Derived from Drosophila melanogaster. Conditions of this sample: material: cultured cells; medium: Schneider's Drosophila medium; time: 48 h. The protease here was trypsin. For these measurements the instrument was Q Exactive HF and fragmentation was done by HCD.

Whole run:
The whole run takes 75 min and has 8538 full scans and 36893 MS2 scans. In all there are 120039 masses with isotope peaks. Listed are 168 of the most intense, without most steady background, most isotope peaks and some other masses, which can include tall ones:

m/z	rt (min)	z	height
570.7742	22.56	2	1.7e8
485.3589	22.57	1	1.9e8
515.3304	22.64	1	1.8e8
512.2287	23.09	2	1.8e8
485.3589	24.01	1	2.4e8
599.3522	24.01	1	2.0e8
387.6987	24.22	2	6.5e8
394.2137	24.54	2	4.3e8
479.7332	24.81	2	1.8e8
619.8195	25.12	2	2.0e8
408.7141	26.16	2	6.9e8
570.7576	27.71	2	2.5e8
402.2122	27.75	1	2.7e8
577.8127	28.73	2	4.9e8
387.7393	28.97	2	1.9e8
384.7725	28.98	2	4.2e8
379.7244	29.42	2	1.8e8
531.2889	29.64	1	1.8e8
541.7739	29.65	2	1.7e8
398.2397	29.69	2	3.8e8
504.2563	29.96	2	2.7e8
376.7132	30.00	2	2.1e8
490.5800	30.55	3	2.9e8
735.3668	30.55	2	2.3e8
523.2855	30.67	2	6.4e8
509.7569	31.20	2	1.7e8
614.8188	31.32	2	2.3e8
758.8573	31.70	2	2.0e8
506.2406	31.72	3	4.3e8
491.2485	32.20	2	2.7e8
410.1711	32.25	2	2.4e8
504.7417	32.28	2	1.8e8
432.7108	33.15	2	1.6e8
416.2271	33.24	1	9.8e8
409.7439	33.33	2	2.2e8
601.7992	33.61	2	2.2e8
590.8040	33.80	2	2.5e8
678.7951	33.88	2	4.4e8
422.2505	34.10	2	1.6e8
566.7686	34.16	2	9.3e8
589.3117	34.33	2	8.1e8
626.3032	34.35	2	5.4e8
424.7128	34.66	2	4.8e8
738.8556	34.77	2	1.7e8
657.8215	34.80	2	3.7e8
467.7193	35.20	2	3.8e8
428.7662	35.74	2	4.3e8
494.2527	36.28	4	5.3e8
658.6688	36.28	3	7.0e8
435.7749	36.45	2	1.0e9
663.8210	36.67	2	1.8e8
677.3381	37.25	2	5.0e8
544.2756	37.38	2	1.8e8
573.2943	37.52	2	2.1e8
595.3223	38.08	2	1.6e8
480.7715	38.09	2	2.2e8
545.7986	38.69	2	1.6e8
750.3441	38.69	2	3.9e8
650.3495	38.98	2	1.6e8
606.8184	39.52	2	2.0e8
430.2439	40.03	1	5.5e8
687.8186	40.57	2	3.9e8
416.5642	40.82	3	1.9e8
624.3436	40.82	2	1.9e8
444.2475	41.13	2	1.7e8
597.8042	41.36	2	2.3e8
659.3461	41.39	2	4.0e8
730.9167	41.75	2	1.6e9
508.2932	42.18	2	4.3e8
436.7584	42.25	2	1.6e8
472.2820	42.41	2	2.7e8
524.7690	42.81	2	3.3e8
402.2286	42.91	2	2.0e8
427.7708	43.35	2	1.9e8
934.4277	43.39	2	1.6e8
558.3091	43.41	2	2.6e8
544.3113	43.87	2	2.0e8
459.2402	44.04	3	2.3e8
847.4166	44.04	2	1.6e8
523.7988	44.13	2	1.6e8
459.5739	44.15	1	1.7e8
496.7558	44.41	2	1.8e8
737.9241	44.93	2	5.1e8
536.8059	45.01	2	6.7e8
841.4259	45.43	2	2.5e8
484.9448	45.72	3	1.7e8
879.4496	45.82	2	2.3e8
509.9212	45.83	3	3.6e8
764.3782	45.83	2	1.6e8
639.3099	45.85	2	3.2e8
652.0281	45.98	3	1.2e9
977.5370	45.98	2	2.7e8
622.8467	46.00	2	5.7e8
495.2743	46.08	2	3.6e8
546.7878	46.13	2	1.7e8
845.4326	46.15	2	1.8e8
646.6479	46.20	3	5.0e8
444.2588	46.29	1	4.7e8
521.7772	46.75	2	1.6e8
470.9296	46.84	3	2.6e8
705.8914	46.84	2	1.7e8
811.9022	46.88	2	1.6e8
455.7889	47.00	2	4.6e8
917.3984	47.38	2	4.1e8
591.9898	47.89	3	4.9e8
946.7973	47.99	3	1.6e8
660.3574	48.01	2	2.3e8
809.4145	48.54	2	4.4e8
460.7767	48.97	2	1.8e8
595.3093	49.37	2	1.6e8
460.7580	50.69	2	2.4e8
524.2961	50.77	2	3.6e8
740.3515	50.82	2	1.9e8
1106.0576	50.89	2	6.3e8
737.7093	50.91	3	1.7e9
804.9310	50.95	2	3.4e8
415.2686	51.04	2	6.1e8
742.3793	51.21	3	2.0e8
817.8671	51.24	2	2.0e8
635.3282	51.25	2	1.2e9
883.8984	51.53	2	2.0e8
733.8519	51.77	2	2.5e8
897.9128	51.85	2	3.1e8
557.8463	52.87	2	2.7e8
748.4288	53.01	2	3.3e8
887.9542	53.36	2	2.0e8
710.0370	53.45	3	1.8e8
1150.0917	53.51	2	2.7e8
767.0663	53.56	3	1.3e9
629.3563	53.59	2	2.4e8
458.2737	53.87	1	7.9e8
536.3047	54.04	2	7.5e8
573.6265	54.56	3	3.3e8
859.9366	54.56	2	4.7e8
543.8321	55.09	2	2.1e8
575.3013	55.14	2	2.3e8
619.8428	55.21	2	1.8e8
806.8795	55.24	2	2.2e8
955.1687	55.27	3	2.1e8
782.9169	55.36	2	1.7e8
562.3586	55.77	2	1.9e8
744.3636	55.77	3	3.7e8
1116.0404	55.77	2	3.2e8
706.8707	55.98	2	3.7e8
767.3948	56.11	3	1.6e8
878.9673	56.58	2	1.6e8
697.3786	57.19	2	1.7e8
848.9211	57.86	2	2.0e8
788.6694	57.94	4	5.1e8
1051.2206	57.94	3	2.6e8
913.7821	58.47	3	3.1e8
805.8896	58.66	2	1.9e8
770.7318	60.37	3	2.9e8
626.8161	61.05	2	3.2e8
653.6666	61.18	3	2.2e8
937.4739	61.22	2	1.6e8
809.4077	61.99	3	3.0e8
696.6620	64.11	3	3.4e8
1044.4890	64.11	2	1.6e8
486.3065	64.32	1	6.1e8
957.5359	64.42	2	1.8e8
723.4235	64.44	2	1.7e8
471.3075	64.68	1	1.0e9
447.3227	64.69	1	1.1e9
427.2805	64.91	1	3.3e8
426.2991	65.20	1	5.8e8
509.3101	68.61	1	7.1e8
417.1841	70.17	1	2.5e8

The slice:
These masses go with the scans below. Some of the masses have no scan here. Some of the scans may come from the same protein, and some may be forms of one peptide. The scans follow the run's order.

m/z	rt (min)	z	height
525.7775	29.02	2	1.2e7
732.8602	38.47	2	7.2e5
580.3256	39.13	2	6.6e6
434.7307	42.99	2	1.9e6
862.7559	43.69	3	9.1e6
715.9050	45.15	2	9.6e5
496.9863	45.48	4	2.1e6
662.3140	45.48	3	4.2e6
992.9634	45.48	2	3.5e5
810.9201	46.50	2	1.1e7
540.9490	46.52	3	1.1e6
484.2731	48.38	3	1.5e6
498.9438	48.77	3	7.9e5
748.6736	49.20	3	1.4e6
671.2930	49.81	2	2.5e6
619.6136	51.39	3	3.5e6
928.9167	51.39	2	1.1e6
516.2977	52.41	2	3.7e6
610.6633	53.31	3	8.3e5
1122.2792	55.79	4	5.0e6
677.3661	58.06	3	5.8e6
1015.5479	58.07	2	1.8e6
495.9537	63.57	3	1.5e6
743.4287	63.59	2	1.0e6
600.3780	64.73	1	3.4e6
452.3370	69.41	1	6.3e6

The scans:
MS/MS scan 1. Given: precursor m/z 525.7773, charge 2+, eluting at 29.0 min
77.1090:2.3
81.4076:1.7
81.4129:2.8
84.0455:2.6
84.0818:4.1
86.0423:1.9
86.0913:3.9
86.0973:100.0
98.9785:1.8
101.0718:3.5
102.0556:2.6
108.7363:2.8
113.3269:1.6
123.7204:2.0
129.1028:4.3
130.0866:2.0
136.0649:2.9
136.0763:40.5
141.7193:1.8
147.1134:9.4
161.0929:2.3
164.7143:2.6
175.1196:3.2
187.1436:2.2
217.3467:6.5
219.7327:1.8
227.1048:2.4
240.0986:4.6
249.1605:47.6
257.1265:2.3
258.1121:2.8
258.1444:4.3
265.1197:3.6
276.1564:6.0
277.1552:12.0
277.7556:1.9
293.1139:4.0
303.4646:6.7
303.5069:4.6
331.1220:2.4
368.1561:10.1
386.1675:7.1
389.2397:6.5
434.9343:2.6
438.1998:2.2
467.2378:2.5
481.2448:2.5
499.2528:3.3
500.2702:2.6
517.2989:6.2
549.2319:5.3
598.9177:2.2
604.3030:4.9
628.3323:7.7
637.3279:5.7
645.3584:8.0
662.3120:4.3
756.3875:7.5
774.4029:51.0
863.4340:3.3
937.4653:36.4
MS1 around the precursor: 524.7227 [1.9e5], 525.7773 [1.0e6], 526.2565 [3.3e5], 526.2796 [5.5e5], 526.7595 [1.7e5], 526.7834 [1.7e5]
Likeliest peptide: IYEQQIEK (99%)
Matched peaks:
m/z 86.0973: L/I immonium
m/z 774.4029: y6
m/z 249.1605: a2
m/z 136.0763: Y immonium
m/z 937.4653: y7
m/z 277.1552: b2
m/z 368.1561: int(EQQ-H2O)
m/z 147.1134: y1
m/z 645.3584: y5
m/z 628.3323: y5-NH3
m/z 756.3875: y6-H2O
m/z 386.1675: int(EQQ)
m/z 389.2397: y3
m/z 517.2989: y4
m/z 276.1564: y2
m/z 549.2319: int(YEQQ)
m/z 129.1028: y1-H2O
m/z 258.1444: y2-H2O
m/z 662.3120: b5
m/z 84.0818: K-NH3 immonium
m/z 293.1139: int(YE)
m/z 265.1197: int(YE-CO)
m/z 101.0718: Q immonium
m/z 499.2528: int(EQQI)
m/z 500.2702: y4-NH3
m/z 102.0556: E immonium
m/z 84.0455: E-H2O immonium
m/z 257.1265: int(QQ)
m/z 130.0866: y1-NH3

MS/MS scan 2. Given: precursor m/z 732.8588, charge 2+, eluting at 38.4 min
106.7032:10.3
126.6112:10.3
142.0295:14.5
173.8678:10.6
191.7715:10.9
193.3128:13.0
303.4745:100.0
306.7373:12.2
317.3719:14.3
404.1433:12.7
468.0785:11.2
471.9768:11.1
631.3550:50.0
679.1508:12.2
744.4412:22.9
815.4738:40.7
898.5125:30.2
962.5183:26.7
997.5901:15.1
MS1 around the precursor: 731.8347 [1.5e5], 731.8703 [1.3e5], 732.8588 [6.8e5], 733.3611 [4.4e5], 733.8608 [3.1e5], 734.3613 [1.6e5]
Likeliest peptide: NSSDVM[+15.9949]AIGLNATR (90%)
Matched peaks:
m/z 631.3550: y6
m/z 815.4738: y8
m/z 898.5125: y9-CH4SO
m/z 962.5183: y9
m/z 744.4412: y7
m/z 997.5901: y10-CH4SO
m/z 404.1433: b4

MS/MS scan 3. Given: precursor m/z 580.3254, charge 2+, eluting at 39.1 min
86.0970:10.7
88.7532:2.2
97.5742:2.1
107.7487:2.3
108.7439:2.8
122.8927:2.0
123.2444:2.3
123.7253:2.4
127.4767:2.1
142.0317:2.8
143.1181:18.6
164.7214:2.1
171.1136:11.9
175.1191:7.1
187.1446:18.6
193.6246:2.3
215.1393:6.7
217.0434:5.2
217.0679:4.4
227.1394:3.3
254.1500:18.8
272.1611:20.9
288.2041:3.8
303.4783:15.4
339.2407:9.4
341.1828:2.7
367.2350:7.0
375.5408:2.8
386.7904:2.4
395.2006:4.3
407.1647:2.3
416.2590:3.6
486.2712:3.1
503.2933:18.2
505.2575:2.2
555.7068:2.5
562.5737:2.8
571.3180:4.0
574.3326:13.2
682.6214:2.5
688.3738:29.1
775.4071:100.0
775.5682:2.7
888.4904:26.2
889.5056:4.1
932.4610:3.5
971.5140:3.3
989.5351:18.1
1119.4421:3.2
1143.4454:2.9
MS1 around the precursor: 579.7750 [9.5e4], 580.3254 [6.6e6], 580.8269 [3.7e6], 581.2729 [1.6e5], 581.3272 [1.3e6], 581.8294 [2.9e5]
Likeliest peptide: GLTLSNASQIR (99%)
Matched peaks:
m/z 775.4071: y7
m/z 688.3738: y6
m/z 888.4904: y8
m/z 272.1611: b3
m/z 254.1500: b3-H2O
m/z 143.1181: a2
m/z 187.1446: int(LT-CO)
m/z 503.2933: y4
m/z 989.5351: y9
m/z 574.3326: y5
m/z 171.1136: b2
m/z 86.0970: L/I immonium
m/z 175.1191: y1
m/z 367.2350: b4-H2O
m/z 215.1393: int(LT)
m/z 571.3180: prec-H2O++
m/z 288.2041: y2
m/z 416.2590: y3
m/z 486.2712: y4-NH3

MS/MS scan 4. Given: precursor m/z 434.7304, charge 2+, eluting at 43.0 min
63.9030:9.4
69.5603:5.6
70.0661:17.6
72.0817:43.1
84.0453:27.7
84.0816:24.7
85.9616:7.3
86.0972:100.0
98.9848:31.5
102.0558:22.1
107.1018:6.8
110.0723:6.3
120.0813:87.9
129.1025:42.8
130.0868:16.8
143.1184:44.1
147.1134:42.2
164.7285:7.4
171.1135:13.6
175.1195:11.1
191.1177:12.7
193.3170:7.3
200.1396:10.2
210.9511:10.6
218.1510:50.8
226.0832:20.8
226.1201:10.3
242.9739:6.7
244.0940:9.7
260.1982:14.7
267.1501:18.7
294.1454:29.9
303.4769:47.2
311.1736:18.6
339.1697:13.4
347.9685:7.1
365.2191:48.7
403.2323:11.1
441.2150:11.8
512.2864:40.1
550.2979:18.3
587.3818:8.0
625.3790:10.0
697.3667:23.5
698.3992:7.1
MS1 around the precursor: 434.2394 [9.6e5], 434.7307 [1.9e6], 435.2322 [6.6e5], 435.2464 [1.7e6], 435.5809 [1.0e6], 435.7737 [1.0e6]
Likeliest peptide: ENIFFAK (99%)
Matched peaks:
m/z 86.0972: L/I immonium
m/z 120.0813: F immonium
m/z 218.1510: y2
m/z 365.2191: y3
m/z 129.1025: y1-H2O
m/z 147.1134: y1
m/z 512.2864: y4
m/z 84.0453: E-H2O immonium
m/z 84.0816: K-NH3 immonium
m/z 102.0558: a1
m/z 226.0832: b2-H2O
m/z 130.0868: y1-NH3
m/z 339.1697: b3-H2O
m/z 200.1396: y2-H2O
m/z 625.3790: y5
m/z 244.0940: b2

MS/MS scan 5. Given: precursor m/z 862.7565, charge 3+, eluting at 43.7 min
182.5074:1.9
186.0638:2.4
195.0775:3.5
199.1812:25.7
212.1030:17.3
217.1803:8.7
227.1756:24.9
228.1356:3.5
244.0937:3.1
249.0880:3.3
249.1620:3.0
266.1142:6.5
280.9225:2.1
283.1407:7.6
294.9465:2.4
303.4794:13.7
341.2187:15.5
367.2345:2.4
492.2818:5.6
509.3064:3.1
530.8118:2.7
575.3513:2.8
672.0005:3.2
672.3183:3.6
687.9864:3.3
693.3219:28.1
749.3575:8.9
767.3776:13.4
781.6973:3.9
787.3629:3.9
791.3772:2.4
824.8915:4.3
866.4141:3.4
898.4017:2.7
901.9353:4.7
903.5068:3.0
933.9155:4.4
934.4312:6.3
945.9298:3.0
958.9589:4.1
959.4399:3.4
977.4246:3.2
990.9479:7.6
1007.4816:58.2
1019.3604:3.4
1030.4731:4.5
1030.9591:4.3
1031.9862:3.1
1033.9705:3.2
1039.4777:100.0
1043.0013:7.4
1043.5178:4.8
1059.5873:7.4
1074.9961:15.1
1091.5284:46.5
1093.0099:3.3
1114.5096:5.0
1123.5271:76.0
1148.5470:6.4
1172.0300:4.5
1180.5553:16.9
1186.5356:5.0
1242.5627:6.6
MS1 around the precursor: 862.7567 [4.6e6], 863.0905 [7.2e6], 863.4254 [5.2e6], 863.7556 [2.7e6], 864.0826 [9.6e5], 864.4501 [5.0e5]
Likeliest peptide: LLNPAPNAM[+15.9949]DTEEDRQAEISSLR (99%)
Matched peaks:
m/z 1039.4777: y18++
m/z 1123.5271: y20++
m/z 1007.4816: y18-CH4SO++
m/z 1091.5284: y20-CH4SO++
m/z 199.1812: a2
m/z 227.1756: b2
m/z 212.1030: int(NP)
m/z 1180.5553: y21++
m/z 341.2187: b3
m/z 1074.9961: y19++
m/z 767.3776: y13++
m/z 283.1407: int(NPA)
m/z 990.9479: y17++
m/z 1059.5873: y9
m/z 1043.0013: y19-CH4SO++
m/z 1148.5470: y21-CH4SO++
m/z 492.2818: b5-NH3
m/z 1114.5096: y20-H2O++
m/z 901.9353: y16-CH4SO++
m/z 1172.0300: y21-NH3++
m/z 1030.4731: y18-H2O++
m/z 933.9155: y16++
m/z 1030.9591: y18-NH3++
m/z 824.8915: y14++
m/z 787.3629: y21+++
m/z 228.1356: int(LN)
m/z 866.4141: y15-CH4SO++
m/z 509.3064: b5
m/z 575.3513: y5
m/z 898.4017: y15++

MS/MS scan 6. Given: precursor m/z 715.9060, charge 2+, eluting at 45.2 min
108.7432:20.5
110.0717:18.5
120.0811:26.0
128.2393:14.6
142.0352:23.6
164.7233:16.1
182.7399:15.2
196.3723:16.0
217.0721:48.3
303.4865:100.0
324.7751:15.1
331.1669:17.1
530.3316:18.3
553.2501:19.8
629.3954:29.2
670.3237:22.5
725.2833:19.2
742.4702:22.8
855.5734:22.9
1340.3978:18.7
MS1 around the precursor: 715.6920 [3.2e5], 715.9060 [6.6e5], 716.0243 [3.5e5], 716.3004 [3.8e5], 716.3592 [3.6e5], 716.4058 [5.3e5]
Likeliest peptide: AVNSGM[+15.9949]IIVGGGVIK (90%)
Matched peaks:
m/z 629.3954: y7
m/z 855.5734: y9
m/z 742.4702: y8
m/z 530.3316: y6

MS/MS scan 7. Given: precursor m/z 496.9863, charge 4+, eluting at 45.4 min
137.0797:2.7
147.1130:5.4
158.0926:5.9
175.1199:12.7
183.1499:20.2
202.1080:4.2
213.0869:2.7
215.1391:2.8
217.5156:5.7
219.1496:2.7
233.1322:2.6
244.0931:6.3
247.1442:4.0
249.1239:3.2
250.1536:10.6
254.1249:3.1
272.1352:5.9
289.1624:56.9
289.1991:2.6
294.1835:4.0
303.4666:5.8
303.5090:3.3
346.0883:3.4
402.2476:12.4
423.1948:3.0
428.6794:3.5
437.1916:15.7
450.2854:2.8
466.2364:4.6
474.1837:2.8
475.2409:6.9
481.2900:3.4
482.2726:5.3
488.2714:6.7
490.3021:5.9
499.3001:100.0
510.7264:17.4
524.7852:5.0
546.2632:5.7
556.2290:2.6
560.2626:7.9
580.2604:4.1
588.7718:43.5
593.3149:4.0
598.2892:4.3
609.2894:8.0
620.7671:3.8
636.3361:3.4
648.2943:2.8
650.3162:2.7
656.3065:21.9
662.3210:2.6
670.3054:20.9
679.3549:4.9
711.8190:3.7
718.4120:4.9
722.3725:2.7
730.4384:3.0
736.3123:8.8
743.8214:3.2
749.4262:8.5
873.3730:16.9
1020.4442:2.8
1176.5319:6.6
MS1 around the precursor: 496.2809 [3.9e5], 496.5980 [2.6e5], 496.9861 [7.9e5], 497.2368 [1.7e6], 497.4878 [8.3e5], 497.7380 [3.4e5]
Likeliest peptide: KDDDVYHFVGYM[+15.9949]PIGGR (99%)
Matched peaks:
m/z 499.3001: y5
m/z 289.1624: y3
m/z 588.7718: b10++
m/z 670.3054: b11++
m/z 510.7264: b8++
m/z 873.3730: b7
m/z 437.1916: b7++
m/z 175.1199: y1
m/z 402.2476: y4
m/z 250.1536: y5++
m/z 736.3123: b6
m/z 560.2626: b9++
m/z 1176.5319: b10
m/z 272.1352: y3-NH3
m/z 158.0926: y1-NH3
m/z 482.2726: y5-NH3
m/z 580.2604: b10-NH3++
m/z 247.1442: int(FV)
m/z 428.6794: b7-NH3++
m/z 346.0883: int(DDD)
m/z 743.8214: b12++
m/z 474.1837: b4
m/z 1020.4442: b8
m/z 219.1496: int(FV-CO)
m/z 556.2290: b5-NH3

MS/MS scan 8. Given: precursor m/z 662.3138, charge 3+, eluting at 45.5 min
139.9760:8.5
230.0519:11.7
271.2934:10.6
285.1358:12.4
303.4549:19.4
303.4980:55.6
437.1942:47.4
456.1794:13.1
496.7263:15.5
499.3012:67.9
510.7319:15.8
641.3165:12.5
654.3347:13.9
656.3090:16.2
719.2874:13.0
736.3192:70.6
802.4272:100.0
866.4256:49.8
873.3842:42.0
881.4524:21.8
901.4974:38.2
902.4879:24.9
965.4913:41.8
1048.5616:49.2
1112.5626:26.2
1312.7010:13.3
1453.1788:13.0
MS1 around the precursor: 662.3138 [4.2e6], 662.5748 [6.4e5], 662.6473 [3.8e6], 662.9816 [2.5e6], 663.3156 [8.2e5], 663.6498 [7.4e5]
Same neutral mass as scan 7, at another charge and at about the same time. Recurring here: scan 7's b6, b7, b7++, b8++ and y5.
Likeliest peptide: KDDDVYHFVGYM[+15.9949]PIGGR (90%)
Matched peaks:
m/z 802.4272: y8-CH4SO
m/z 736.3192: b6
m/z 499.3012: y5
m/z 866.4256: y8
m/z 1048.5616: y10-CH4SO
m/z 437.1942: b7++
m/z 873.3842: b7
m/z 965.4913: y9
m/z 901.4974: y9-CH4SO
m/z 1112.5626: y10
m/z 656.3090: prec-H2O+++
m/z 510.7319: b8++
m/z 456.1794: b4-H2O
m/z 719.2874: b6-NH3
m/z 285.1358: int(HF)

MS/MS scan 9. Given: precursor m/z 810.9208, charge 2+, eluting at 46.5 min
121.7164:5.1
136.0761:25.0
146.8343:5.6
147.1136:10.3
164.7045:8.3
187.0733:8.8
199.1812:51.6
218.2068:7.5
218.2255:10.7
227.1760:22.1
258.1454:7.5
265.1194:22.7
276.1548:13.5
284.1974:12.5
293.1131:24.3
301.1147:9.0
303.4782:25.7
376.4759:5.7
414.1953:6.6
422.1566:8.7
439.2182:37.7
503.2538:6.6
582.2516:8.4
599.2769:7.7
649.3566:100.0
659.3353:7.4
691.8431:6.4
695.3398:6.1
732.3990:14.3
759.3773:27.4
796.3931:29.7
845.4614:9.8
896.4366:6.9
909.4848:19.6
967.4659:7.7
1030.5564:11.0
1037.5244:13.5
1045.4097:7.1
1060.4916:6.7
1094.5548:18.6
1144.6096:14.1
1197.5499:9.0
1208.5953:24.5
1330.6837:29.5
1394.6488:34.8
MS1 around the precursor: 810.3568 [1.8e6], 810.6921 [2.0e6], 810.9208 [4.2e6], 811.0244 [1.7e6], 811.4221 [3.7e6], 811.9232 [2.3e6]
Likeliest peptide: ILGENGQLM[+15.9949]PIYEK (99%)
Matched peaks:
m/z 649.3566: y5
m/z 199.1812: a2
m/z 439.2182: y3
m/z 1394.6488: y12
m/z 796.3931: y6
m/z 136.0761: Y immonium
m/z 1208.5953: y10
m/z 293.1131: int(YE)
m/z 265.1194: int(YE-CO)
m/z 227.1760: b2
m/z 909.4848: y7
m/z 1094.5548: y9
m/z 1037.5244: y8
m/z 276.1548: y2
m/z 284.1974: b3
m/z 1030.5564: y9-CH4SO
m/z 147.1136: y1
m/z 301.1147: int(GEN)
m/z 187.0733: int(GE)
m/z 258.1454: y2-H2O
m/z 414.1953: int(LGEN)
m/z 503.2538: int(PIYE)
m/z 695.3398: b7-NH3

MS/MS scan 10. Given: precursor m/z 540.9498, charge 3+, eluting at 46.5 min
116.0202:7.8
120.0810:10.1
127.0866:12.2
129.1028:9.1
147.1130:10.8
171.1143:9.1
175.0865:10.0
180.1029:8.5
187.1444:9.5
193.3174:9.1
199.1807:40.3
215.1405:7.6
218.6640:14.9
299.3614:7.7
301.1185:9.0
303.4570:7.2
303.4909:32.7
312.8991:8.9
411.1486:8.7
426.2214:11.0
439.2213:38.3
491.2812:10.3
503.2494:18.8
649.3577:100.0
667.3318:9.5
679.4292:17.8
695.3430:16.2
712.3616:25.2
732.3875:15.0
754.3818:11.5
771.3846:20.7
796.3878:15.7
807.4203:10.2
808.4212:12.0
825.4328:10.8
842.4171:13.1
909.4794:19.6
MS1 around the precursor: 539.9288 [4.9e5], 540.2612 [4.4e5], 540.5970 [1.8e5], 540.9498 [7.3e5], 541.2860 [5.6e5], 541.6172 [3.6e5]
The same neutral mass as scan 9, at another charge and at about the same time. The peaks in common include scan 9's y1, y3, y5, y6 and y7.
Likeliest peptide: ILGENGQLM[+15.9949]PIYEK (90%)
Matched peaks:
m/z 649.3577: y5
m/z 199.1807: a2
m/z 439.2213: y3
m/z 712.3616: b7
m/z 909.4794: y7
m/z 503.2494: int(PIYE)
m/z 695.3430: b7-NH3
m/z 796.3878: y6
m/z 808.4212: b8-NH3
m/z 754.3818: y13++
m/z 147.1130: y1
m/z 825.4328: b8
m/z 807.4203: b8-H2O
m/z 171.1143: int(LG)
m/z 129.1028: y1-H2O

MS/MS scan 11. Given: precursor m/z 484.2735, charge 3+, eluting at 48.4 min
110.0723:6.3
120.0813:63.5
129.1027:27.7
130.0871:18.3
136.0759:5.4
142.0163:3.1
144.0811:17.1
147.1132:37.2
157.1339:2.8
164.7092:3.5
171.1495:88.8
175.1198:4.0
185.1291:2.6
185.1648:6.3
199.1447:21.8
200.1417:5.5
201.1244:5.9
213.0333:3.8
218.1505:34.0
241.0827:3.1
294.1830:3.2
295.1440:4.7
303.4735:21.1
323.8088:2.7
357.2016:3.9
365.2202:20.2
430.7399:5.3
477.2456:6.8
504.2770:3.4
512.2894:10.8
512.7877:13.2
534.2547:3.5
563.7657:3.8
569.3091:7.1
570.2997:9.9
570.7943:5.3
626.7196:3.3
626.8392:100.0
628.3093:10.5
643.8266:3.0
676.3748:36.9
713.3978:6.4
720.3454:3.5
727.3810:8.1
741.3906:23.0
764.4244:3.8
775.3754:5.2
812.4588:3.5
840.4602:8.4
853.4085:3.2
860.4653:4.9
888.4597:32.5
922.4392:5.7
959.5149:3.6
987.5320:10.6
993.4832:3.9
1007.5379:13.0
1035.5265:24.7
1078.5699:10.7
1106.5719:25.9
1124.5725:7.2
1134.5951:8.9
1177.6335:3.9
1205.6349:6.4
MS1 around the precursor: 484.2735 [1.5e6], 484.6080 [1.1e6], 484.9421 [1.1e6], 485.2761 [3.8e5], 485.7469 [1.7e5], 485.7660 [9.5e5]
Relative to scan 4, this peptide measures about 582.35 Da heavier. The peaks in common include scan 4's y1, y2, y3 and y4.
Likeliest peptide: VVLDRENIFFAK (99%)
Matched peaks:
m/z 626.8392: y10++
m/z 171.1495: a2
m/z 120.0813: F immonium
m/z 147.1132: y1
m/z 676.3748: y11++
m/z 218.1505: y2
m/z 129.1027: y1-H2O
m/z 199.1447: b2
m/z 365.2202: y3
m/z 130.0871: y1-NH3
m/z 512.7877: y8++
m/z 1007.5379: y8-NH3
m/z 512.2894: y4
m/z 570.2997: y9++
m/z 201.1244: y2-NH3
m/z 200.1417: y2-H2O
m/z 295.1440: int(FF)

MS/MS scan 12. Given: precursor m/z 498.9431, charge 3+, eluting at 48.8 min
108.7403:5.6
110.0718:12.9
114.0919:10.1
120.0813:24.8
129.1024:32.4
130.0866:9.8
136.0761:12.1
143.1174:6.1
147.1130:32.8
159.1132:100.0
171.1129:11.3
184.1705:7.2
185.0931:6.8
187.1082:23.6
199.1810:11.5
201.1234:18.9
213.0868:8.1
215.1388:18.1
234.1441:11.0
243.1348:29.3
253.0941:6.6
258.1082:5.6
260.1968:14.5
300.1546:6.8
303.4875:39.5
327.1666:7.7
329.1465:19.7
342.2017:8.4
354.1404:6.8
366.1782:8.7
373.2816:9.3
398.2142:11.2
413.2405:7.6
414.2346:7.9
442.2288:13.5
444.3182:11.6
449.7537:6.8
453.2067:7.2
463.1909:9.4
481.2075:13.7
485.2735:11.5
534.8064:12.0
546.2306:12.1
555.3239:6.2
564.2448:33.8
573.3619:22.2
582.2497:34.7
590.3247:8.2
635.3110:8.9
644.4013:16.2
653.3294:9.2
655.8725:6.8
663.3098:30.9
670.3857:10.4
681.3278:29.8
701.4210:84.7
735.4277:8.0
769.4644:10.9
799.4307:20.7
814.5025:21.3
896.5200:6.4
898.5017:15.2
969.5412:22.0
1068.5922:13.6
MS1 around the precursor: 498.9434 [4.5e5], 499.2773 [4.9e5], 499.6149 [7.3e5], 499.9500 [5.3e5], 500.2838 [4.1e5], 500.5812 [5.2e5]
Likeliest peptide: EVHDTVLGAEALLK (99%)
Matched peaks:
m/z 701.4210: y7
m/z 582.2497: b5
m/z 564.2448: b5-H2O
m/z 147.1130: y1
m/z 129.1024: y1-H2O
m/z 663.3098: b6-H2O
m/z 681.3278: b6
m/z 573.3619: y5
m/z 814.5025: y8
m/z 329.1465: int(GAEA)
m/z 201.1234: a2
m/z 644.4013: y6
m/z 260.1968: y2
m/z 481.2075: b4
m/z 110.0718: H immonium
m/z 444.3182: y4
m/z 130.0866: y1-NH3
m/z 463.1909: b4-H2O
m/z 373.2816: y3
m/z 653.3294: a6
m/z 366.1782: b3
m/z 453.2067: a4
m/z 354.1404: int(HDT)
m/z 258.1082: int(GAE)

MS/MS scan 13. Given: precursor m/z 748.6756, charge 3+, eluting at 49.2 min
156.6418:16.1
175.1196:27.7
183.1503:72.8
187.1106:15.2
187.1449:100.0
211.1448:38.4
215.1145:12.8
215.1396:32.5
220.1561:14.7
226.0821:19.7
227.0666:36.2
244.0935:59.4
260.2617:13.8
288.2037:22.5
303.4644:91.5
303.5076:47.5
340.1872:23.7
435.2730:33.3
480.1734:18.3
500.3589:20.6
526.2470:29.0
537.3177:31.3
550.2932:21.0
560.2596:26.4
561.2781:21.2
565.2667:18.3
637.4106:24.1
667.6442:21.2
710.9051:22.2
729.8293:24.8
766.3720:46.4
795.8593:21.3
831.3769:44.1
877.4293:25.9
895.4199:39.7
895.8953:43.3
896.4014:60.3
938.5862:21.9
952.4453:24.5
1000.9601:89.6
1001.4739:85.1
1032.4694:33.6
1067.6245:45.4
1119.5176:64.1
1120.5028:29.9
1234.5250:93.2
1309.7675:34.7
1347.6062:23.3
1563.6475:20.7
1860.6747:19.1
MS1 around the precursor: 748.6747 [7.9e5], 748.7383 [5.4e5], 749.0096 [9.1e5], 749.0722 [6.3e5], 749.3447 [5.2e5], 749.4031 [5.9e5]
Likeliest peptide: DQPLEADQIDSHETDDFIR (99%)
Matched peaks:
m/z 1234.5250: y10
m/z 1000.9601: y17++
m/z 183.1503: int(PL-CO)
m/z 1119.5176: y9
m/z 896.4014: y15++ isotope
m/z 244.0935: b2
m/z 766.3720: y6
m/z 831.3769: y14++
m/z 895.8953: y15++
m/z 895.4199: y7
m/z 211.1448: int(PL)
m/z 227.0666: b2-NH3
m/z 1032.4694: y8
m/z 435.2730: y3
m/z 175.1196: y1
m/z 560.2596: y9++
m/z 729.8293: y12-NH3++
m/z 952.4453: y16++
m/z 340.1872: int(PLE)
m/z 1347.6062: y11
m/z 288.2037: y2
m/z 795.8593: y13++
m/z 667.6442: y17+++
m/z 550.2932: y4
m/z 226.0821: b2-H2O
m/z 565.2667: b5-H2O

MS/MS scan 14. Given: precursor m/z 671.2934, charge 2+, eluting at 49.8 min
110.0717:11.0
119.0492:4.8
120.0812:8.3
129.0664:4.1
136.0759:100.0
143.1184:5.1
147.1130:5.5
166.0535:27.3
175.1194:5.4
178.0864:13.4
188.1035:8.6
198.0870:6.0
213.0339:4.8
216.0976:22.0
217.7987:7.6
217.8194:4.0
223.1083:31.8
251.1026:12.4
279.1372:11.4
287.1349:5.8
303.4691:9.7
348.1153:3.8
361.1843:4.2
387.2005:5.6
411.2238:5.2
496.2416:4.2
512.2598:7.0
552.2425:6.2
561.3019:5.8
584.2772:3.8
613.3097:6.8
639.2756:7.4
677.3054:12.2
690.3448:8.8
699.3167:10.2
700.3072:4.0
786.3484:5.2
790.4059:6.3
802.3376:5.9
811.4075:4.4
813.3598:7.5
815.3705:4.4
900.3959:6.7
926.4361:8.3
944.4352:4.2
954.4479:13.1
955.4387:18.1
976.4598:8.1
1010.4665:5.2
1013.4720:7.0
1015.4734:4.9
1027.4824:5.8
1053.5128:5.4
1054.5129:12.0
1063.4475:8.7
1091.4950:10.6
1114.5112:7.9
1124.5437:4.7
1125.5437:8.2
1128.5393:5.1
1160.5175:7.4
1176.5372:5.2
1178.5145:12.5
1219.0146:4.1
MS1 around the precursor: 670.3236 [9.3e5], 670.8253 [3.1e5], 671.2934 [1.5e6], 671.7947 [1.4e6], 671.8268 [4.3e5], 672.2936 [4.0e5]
Likeliest peptide: YSDGEIHFNLM[+15.9949] (99%)
Matched peaks:
m/z 136.0759: Y immonium
m/z 223.1083: a2
m/z 166.0535: y1
m/z 1178.5145: y10
m/z 251.1026: b2
m/z 677.3054: y5
m/z 279.1372: y2
m/z 110.0717: H immonium
m/z 1091.4950: y9
m/z 1063.4475: b9
m/z 120.0812: F immonium
m/z 976.4598: y8
m/z 1114.5112: y10-CH4SO
m/z 1160.5175: y10-H2O
m/z 512.2598: int(IHFN)
m/z 613.3097: y5-CH4SO
m/z 802.3376: b7
m/z 1027.4824: y9-CH4SO
m/z 1176.5372: b10
m/z 348.1153: b3-H2O

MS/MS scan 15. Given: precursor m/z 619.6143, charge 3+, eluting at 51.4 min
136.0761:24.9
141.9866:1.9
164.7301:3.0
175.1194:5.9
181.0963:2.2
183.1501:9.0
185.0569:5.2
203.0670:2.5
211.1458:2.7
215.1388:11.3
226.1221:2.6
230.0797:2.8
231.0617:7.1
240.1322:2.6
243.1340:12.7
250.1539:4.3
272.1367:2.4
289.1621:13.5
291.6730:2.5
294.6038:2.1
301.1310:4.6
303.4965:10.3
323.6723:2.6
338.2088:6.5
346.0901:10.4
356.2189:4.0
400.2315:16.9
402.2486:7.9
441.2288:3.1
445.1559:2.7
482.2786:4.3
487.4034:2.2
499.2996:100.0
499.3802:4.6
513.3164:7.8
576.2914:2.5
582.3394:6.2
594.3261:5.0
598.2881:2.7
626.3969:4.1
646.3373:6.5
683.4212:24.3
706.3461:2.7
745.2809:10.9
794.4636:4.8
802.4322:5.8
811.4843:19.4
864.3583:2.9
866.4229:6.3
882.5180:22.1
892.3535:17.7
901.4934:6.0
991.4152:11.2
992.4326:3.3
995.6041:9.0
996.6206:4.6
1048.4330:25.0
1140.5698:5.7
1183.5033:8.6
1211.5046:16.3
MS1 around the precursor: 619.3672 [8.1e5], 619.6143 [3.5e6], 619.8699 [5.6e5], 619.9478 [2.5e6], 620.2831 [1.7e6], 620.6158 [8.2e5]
Compared with scan 7, this peptide measures about 128.10 Da lighter. The peaks in common include scan 7's y1, y3, y4, y5 and y5++. Shifted by that mass: that scan's b4 to 346.0901 (b3 here), b7 to 745.2809 (b6 here), b8 to 892.3535 (b7 here), b10 to 1048.4330 (b9 here).
Likeliest peptide: DDDVYHFVGYM[+15.9949]PIGGR (99%)
Matched peaks:
m/z 499.2996: y5
m/z 1048.4330: b9
m/z 136.0761: Y immonium
m/z 892.3535: b7
m/z 1211.5046: b10
m/z 289.1621: y3
m/z 991.4152: b8
m/z 745.2809: b6
m/z 346.0901: b3
m/z 183.1501: int(PI-CO)
m/z 1183.5033: a10
m/z 402.2486: y4
m/z 231.0617: b2
m/z 646.3373: y6
m/z 866.4229: y8
m/z 582.3394: y6-CH4SO
m/z 901.4934: y9-CH4SO
m/z 175.1194: y1
m/z 301.1310: int(YH)
m/z 250.1539: y5++
m/z 482.2786: y5-NH3
m/z 441.2288: int(HFVG)
m/z 864.3583: a7
m/z 211.1458: int(PI)
m/z 445.1559: b4
m/z 323.6723: y6++
m/z 203.0670: a2
m/z 291.6730: y6-CH4SO++
m/z 272.1367: y3-NH3
Likely also present: ELLAQGLLPQR/2 at m/z 619.37, with b2 243.1340, b3 356.2189, y3 400.2315, y4 513.3164, y5 626.3969, y6 683.4212, y7 811.4843, y8 882.5180, y9 995.6041

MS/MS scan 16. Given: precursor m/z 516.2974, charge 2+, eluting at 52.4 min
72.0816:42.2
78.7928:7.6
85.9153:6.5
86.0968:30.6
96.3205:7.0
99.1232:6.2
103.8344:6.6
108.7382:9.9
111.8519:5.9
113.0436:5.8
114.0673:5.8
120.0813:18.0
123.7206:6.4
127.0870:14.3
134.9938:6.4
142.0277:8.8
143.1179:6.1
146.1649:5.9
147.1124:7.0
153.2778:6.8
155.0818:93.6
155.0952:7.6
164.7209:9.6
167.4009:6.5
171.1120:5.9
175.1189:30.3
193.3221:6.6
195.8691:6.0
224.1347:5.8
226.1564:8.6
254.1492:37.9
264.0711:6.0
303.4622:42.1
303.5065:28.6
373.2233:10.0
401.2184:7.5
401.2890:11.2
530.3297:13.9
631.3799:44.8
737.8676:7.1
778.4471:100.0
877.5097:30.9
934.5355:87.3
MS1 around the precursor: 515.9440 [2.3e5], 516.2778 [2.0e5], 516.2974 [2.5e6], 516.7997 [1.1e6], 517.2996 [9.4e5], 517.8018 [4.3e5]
Likeliest peptide: PGVFTELIR (99%)
Matched peaks:
m/z 778.4471: y6
m/z 155.0818: b2
m/z 934.5355: y8
m/z 631.3799: y5
m/z 72.0816: V immonium
m/z 254.1492: b3
m/z 877.5097: y7
m/z 86.0968: L/I immonium
m/z 175.1189: y1
m/z 120.0813: F immonium
m/z 127.0870: a2
m/z 530.3297: y4
m/z 401.2890: y3
m/z 373.2233: a4
m/z 226.1564: a3
m/z 401.2184: b4

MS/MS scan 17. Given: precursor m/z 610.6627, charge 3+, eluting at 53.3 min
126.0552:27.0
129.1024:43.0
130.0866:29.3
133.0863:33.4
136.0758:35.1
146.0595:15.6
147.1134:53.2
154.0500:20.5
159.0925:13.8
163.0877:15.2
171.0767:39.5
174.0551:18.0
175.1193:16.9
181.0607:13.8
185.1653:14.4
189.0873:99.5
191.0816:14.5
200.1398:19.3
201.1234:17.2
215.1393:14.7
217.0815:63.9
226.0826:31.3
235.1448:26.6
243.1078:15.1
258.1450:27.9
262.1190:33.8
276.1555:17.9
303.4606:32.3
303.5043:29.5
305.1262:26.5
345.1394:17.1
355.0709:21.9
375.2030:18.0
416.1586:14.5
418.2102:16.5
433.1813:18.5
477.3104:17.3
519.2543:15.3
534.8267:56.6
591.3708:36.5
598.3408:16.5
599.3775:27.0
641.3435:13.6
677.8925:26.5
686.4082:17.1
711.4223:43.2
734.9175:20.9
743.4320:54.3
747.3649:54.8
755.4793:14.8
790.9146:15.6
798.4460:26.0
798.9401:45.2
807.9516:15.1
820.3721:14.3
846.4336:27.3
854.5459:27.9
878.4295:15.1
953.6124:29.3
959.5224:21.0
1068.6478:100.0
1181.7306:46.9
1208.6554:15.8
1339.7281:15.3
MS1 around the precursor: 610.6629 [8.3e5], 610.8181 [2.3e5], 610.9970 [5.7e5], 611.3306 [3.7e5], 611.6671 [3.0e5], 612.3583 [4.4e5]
Likeliest peptide: SEQNW[+3.9949]IDVVRPIIEK (90%)
Matched peaks:
m/z 1068.6478: y9
m/z 189.0873: a2
m/z 217.0815: b2
m/z 534.8267: y9++
m/z 743.4320: y12++
m/z 147.1134: y1
m/z 1181.7306: y10
m/z 798.9401: y13-NH3++
m/z 129.1024: y1-H2O
m/z 591.3708: y10++
m/z 130.0866: y1-NH3
m/z 953.6124: y8
m/z 258.1450: y2-H2O
m/z 854.5459: y7
m/z 599.3775: y5
m/z 305.1262: int(NW[+3.9949])
m/z 677.8925: y11-NH3++
m/z 798.4460: y13-H2O++
m/z 734.9175: y12-NH3++
m/z 433.1813: int(QNW[+3.9949])
m/z 276.1555: y2
m/z 477.3104: y8++
m/z 345.1394: b3
m/z 686.4082: y11++
m/z 418.2102: int(NW[+3.9949]I)
m/z 243.1078: int(QN)
m/z 755.4793: y6
m/z 159.0925: W immonium

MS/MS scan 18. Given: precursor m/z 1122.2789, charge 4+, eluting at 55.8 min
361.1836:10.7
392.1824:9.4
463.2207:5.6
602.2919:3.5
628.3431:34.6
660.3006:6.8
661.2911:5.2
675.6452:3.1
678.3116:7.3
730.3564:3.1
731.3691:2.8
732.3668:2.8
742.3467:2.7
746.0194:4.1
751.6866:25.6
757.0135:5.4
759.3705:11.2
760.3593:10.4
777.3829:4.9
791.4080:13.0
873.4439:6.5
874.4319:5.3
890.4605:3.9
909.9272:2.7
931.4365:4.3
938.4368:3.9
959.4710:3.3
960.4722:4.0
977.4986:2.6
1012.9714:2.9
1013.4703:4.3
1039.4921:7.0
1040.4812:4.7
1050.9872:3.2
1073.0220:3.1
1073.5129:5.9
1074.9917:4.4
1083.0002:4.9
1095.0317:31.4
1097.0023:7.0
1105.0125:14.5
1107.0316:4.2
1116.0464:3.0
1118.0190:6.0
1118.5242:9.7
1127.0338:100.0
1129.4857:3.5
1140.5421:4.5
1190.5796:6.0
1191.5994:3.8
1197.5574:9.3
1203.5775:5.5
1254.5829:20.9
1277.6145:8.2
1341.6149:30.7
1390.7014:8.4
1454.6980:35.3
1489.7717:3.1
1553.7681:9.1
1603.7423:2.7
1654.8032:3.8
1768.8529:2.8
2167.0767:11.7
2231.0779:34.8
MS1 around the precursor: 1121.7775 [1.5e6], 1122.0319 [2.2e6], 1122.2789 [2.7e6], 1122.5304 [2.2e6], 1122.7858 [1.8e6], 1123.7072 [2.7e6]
Likeliest peptide: unidentified

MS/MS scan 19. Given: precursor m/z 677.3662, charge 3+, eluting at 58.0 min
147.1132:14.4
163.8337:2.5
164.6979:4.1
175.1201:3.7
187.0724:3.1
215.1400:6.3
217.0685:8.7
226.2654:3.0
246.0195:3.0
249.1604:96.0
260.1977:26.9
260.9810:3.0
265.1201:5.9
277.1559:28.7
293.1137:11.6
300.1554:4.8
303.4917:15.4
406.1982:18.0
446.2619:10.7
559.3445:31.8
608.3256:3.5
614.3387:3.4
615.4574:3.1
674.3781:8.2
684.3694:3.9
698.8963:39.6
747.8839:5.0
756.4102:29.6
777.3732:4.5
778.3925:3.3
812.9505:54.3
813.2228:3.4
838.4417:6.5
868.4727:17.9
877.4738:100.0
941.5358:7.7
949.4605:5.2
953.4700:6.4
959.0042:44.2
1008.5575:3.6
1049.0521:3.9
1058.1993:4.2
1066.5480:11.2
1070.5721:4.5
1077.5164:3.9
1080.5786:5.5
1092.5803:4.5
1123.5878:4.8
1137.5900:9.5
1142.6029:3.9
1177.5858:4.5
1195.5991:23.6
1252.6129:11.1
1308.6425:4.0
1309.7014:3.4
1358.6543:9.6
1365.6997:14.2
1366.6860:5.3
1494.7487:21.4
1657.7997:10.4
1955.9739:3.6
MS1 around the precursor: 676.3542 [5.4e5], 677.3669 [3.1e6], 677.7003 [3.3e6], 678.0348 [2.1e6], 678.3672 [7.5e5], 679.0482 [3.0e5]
Likeliest peptide: LYELDGLREGPIDLGEIK (99%)
Matched peaks:
m/z 877.4738: y16++
m/z 249.1604: a2
m/z 812.9505: y15++
m/z 959.0042: y17++
m/z 698.8963: y13++
m/z 559.3445: y5
m/z 756.4102: y14++
m/z 277.1559: b2
m/z 260.1977: y2
m/z 406.1982: b3
m/z 868.4727: y16-H2O++
m/z 147.1132: y1
m/z 293.1137: int(YE)
m/z 446.2619: y4
m/z 674.3781: y6
m/z 941.5358: y9
m/z 265.1201: int(YE-CO)
m/z 300.1554: int(LGE)
m/z 1070.5721: y10
m/z 187.0724: int(EG)

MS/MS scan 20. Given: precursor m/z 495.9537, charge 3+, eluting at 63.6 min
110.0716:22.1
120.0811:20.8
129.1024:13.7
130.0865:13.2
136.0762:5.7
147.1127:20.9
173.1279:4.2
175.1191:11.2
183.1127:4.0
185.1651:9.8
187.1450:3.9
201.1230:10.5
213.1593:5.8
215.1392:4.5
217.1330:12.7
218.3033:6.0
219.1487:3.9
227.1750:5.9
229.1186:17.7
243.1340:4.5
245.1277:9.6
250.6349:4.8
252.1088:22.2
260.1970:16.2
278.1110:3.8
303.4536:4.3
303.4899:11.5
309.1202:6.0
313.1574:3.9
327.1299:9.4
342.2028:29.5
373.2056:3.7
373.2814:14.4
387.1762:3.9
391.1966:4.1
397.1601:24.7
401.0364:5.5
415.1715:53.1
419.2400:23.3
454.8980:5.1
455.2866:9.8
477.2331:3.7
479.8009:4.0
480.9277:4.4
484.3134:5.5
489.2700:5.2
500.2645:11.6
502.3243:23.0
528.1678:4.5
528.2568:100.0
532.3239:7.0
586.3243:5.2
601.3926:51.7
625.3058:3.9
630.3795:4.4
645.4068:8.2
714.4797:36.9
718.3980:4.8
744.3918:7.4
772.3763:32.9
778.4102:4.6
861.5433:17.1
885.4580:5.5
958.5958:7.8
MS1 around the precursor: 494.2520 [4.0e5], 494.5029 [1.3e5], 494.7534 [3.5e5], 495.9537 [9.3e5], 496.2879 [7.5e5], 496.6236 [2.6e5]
Likeliest peptide: HNYLPFIVELLK (99%)
Matched peaks:
m/z 528.2568: b4
m/z 415.1715: b3
m/z 601.3926: y5
m/z 714.4797: y6
m/z 772.3763: b6
m/z 342.2028: int(IVE)
m/z 397.1601: b3-H2O
m/z 502.3243: y4
m/z 252.1088: b2
m/z 110.0716: H immonium
m/z 147.1127: y1
m/z 120.0811: F immonium
m/z 229.1186: int(VE)
m/z 861.5433: y7
m/z 260.1970: y2
m/z 373.2814: y3
m/z 129.1024: y1-H2O
m/z 130.0865: y1-NH3
m/z 217.1330: int(PF-CO)
m/z 500.2645: a4
m/z 201.1230: int(VE-CO)
m/z 455.2866: int(IVEL)
m/z 185.1651: int(IV-CO)
m/z 245.1277: int(PF)
m/z 958.5958: y8
m/z 227.1750: int(LL)
m/z 213.1593: int(IV)
m/z 136.0762: Y immonium
m/z 885.4580: b7
m/z 484.3134: y4-H2O
m/z 586.3243: int(PFIVE)
m/z 489.2700: int(FIVE)
m/z 215.1392: int(EL-CO)
m/z 243.1340: int(EL)
m/z 391.1966: int(NYL)
m/z 479.8009: y8++
m/z 625.3058: b5
m/z 187.1450: y3++
m/z 313.1574: b5++
m/z 387.1762: a3
m/z 278.1110: int(NY)

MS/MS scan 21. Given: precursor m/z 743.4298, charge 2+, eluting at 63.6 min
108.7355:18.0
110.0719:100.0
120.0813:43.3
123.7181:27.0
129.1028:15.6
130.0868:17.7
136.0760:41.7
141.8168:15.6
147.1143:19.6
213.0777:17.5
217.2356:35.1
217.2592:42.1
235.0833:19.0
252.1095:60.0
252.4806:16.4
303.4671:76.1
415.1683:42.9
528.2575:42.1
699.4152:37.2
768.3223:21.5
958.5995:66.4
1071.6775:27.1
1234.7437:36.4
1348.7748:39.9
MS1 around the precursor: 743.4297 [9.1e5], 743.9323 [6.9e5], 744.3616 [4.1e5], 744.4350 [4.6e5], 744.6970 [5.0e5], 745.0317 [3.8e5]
Same neutral mass as scan 20, at another charge and at about the same time. Recurring here: that scan's b2, b3, b4, y1 and y8.
Likeliest peptide: HNYLPFIVELLK (90%)
Matched peaks:
m/z 110.0719: H immonium
m/z 958.5995: y8
m/z 252.1095: b2
m/z 120.0813: F immonium
m/z 415.1683: b3
m/z 528.2575: b4
m/z 136.0760: Y immonium
m/z 1348.7748: y11
m/z 1234.7437: y10
m/z 1071.6775: y9
m/z 147.1143: y1
m/z 235.0833: b2-NH3
m/z 130.0868: y1-NH3
m/z 129.1028: y1-H2O

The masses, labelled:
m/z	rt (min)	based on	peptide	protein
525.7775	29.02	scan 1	IYEQQIEK	Uch-L5
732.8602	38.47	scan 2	NSSDVM[+15.9949]AIGLNATR	Mys45A
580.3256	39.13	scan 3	GLTLSNASQIR	Uch-L5
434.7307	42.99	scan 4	ENIFFAK	Uch-L5
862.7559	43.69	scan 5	LLNPAPNAM[+15.9949]DTEEDRQAEISSLR	Uch-L5
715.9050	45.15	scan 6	AVNSGM[+15.9949]IIVGGGVIK	CG8005
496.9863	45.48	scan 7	KDDDVYHFVGYM[+15.9949]PIGGR	Uch-L5
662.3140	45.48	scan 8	KDDDVYHFVGYM[+15.9949]PIGGR	Uch-L5
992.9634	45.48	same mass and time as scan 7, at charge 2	KDDDVYHFVGYM[+15.9949]PIGGR	Uch-L5
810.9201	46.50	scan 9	ILGENGQLM[+15.9949]PIYEK	Uch-L5
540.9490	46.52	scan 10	ILGENGQLM[+15.9949]PIYEK	Uch-L5
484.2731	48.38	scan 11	VVLDRENIFFAK	Uch-L5
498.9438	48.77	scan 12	EVHDTVLGAEALLK	Mys45A
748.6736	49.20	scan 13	DQPLEADQIDSHETDDFIR	CG8005
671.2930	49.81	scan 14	YSDGEIHFNLM[+15.9949]	Uch-L5
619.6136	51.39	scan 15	DDDVYHFVGYM[+15.9949]PIGGR	Uch-L5
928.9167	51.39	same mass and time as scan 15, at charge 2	DDDVYHFVGYM[+15.9949]PIGGR	Uch-L5
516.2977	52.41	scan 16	PGVFTELIR	Uch-L5
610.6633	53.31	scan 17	SEQNW[+3.9949]IDVVRPIIEK	Uch-L5
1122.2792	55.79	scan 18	unlabelled	-
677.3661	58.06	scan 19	LYELDGLREGPIDLGEIK	Uch-L5
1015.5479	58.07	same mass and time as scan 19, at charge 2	LYELDGLREGPIDLGEIK	Uch-L5
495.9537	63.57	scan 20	HNYLPFIVELLK	Uch-L5
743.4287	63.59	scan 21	HNYLPFIVELLK	Uch-L5
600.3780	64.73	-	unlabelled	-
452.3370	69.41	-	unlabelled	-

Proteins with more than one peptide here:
- Scans 1, 3, 4, 5, 7, 8, 9, 10, 11, 14, 15, 16, 17, 19, 20 and 21: 13 peptides of Ubiquitin carboxyl-terminal hydrolase (Uch-L5, Q9XZ61). These scans cover residues 15-23, 68-79, 125-135, 156-205, 210-220, 229-259 and 281-306 of its 324 residues.
- Scans 2 and 12: 2 peptides of Protein SDA1 homolog (Mys45A, Q7KKH3). These scans cover residues 386-399 and 471-484 of its 712 residues.
- Scans 6 and 13: 2 peptides of Probable deoxyhypusine synthase (CG8005, Q9VSF4). These scans cover residues 69-87 and 268-282 of its 368 residues.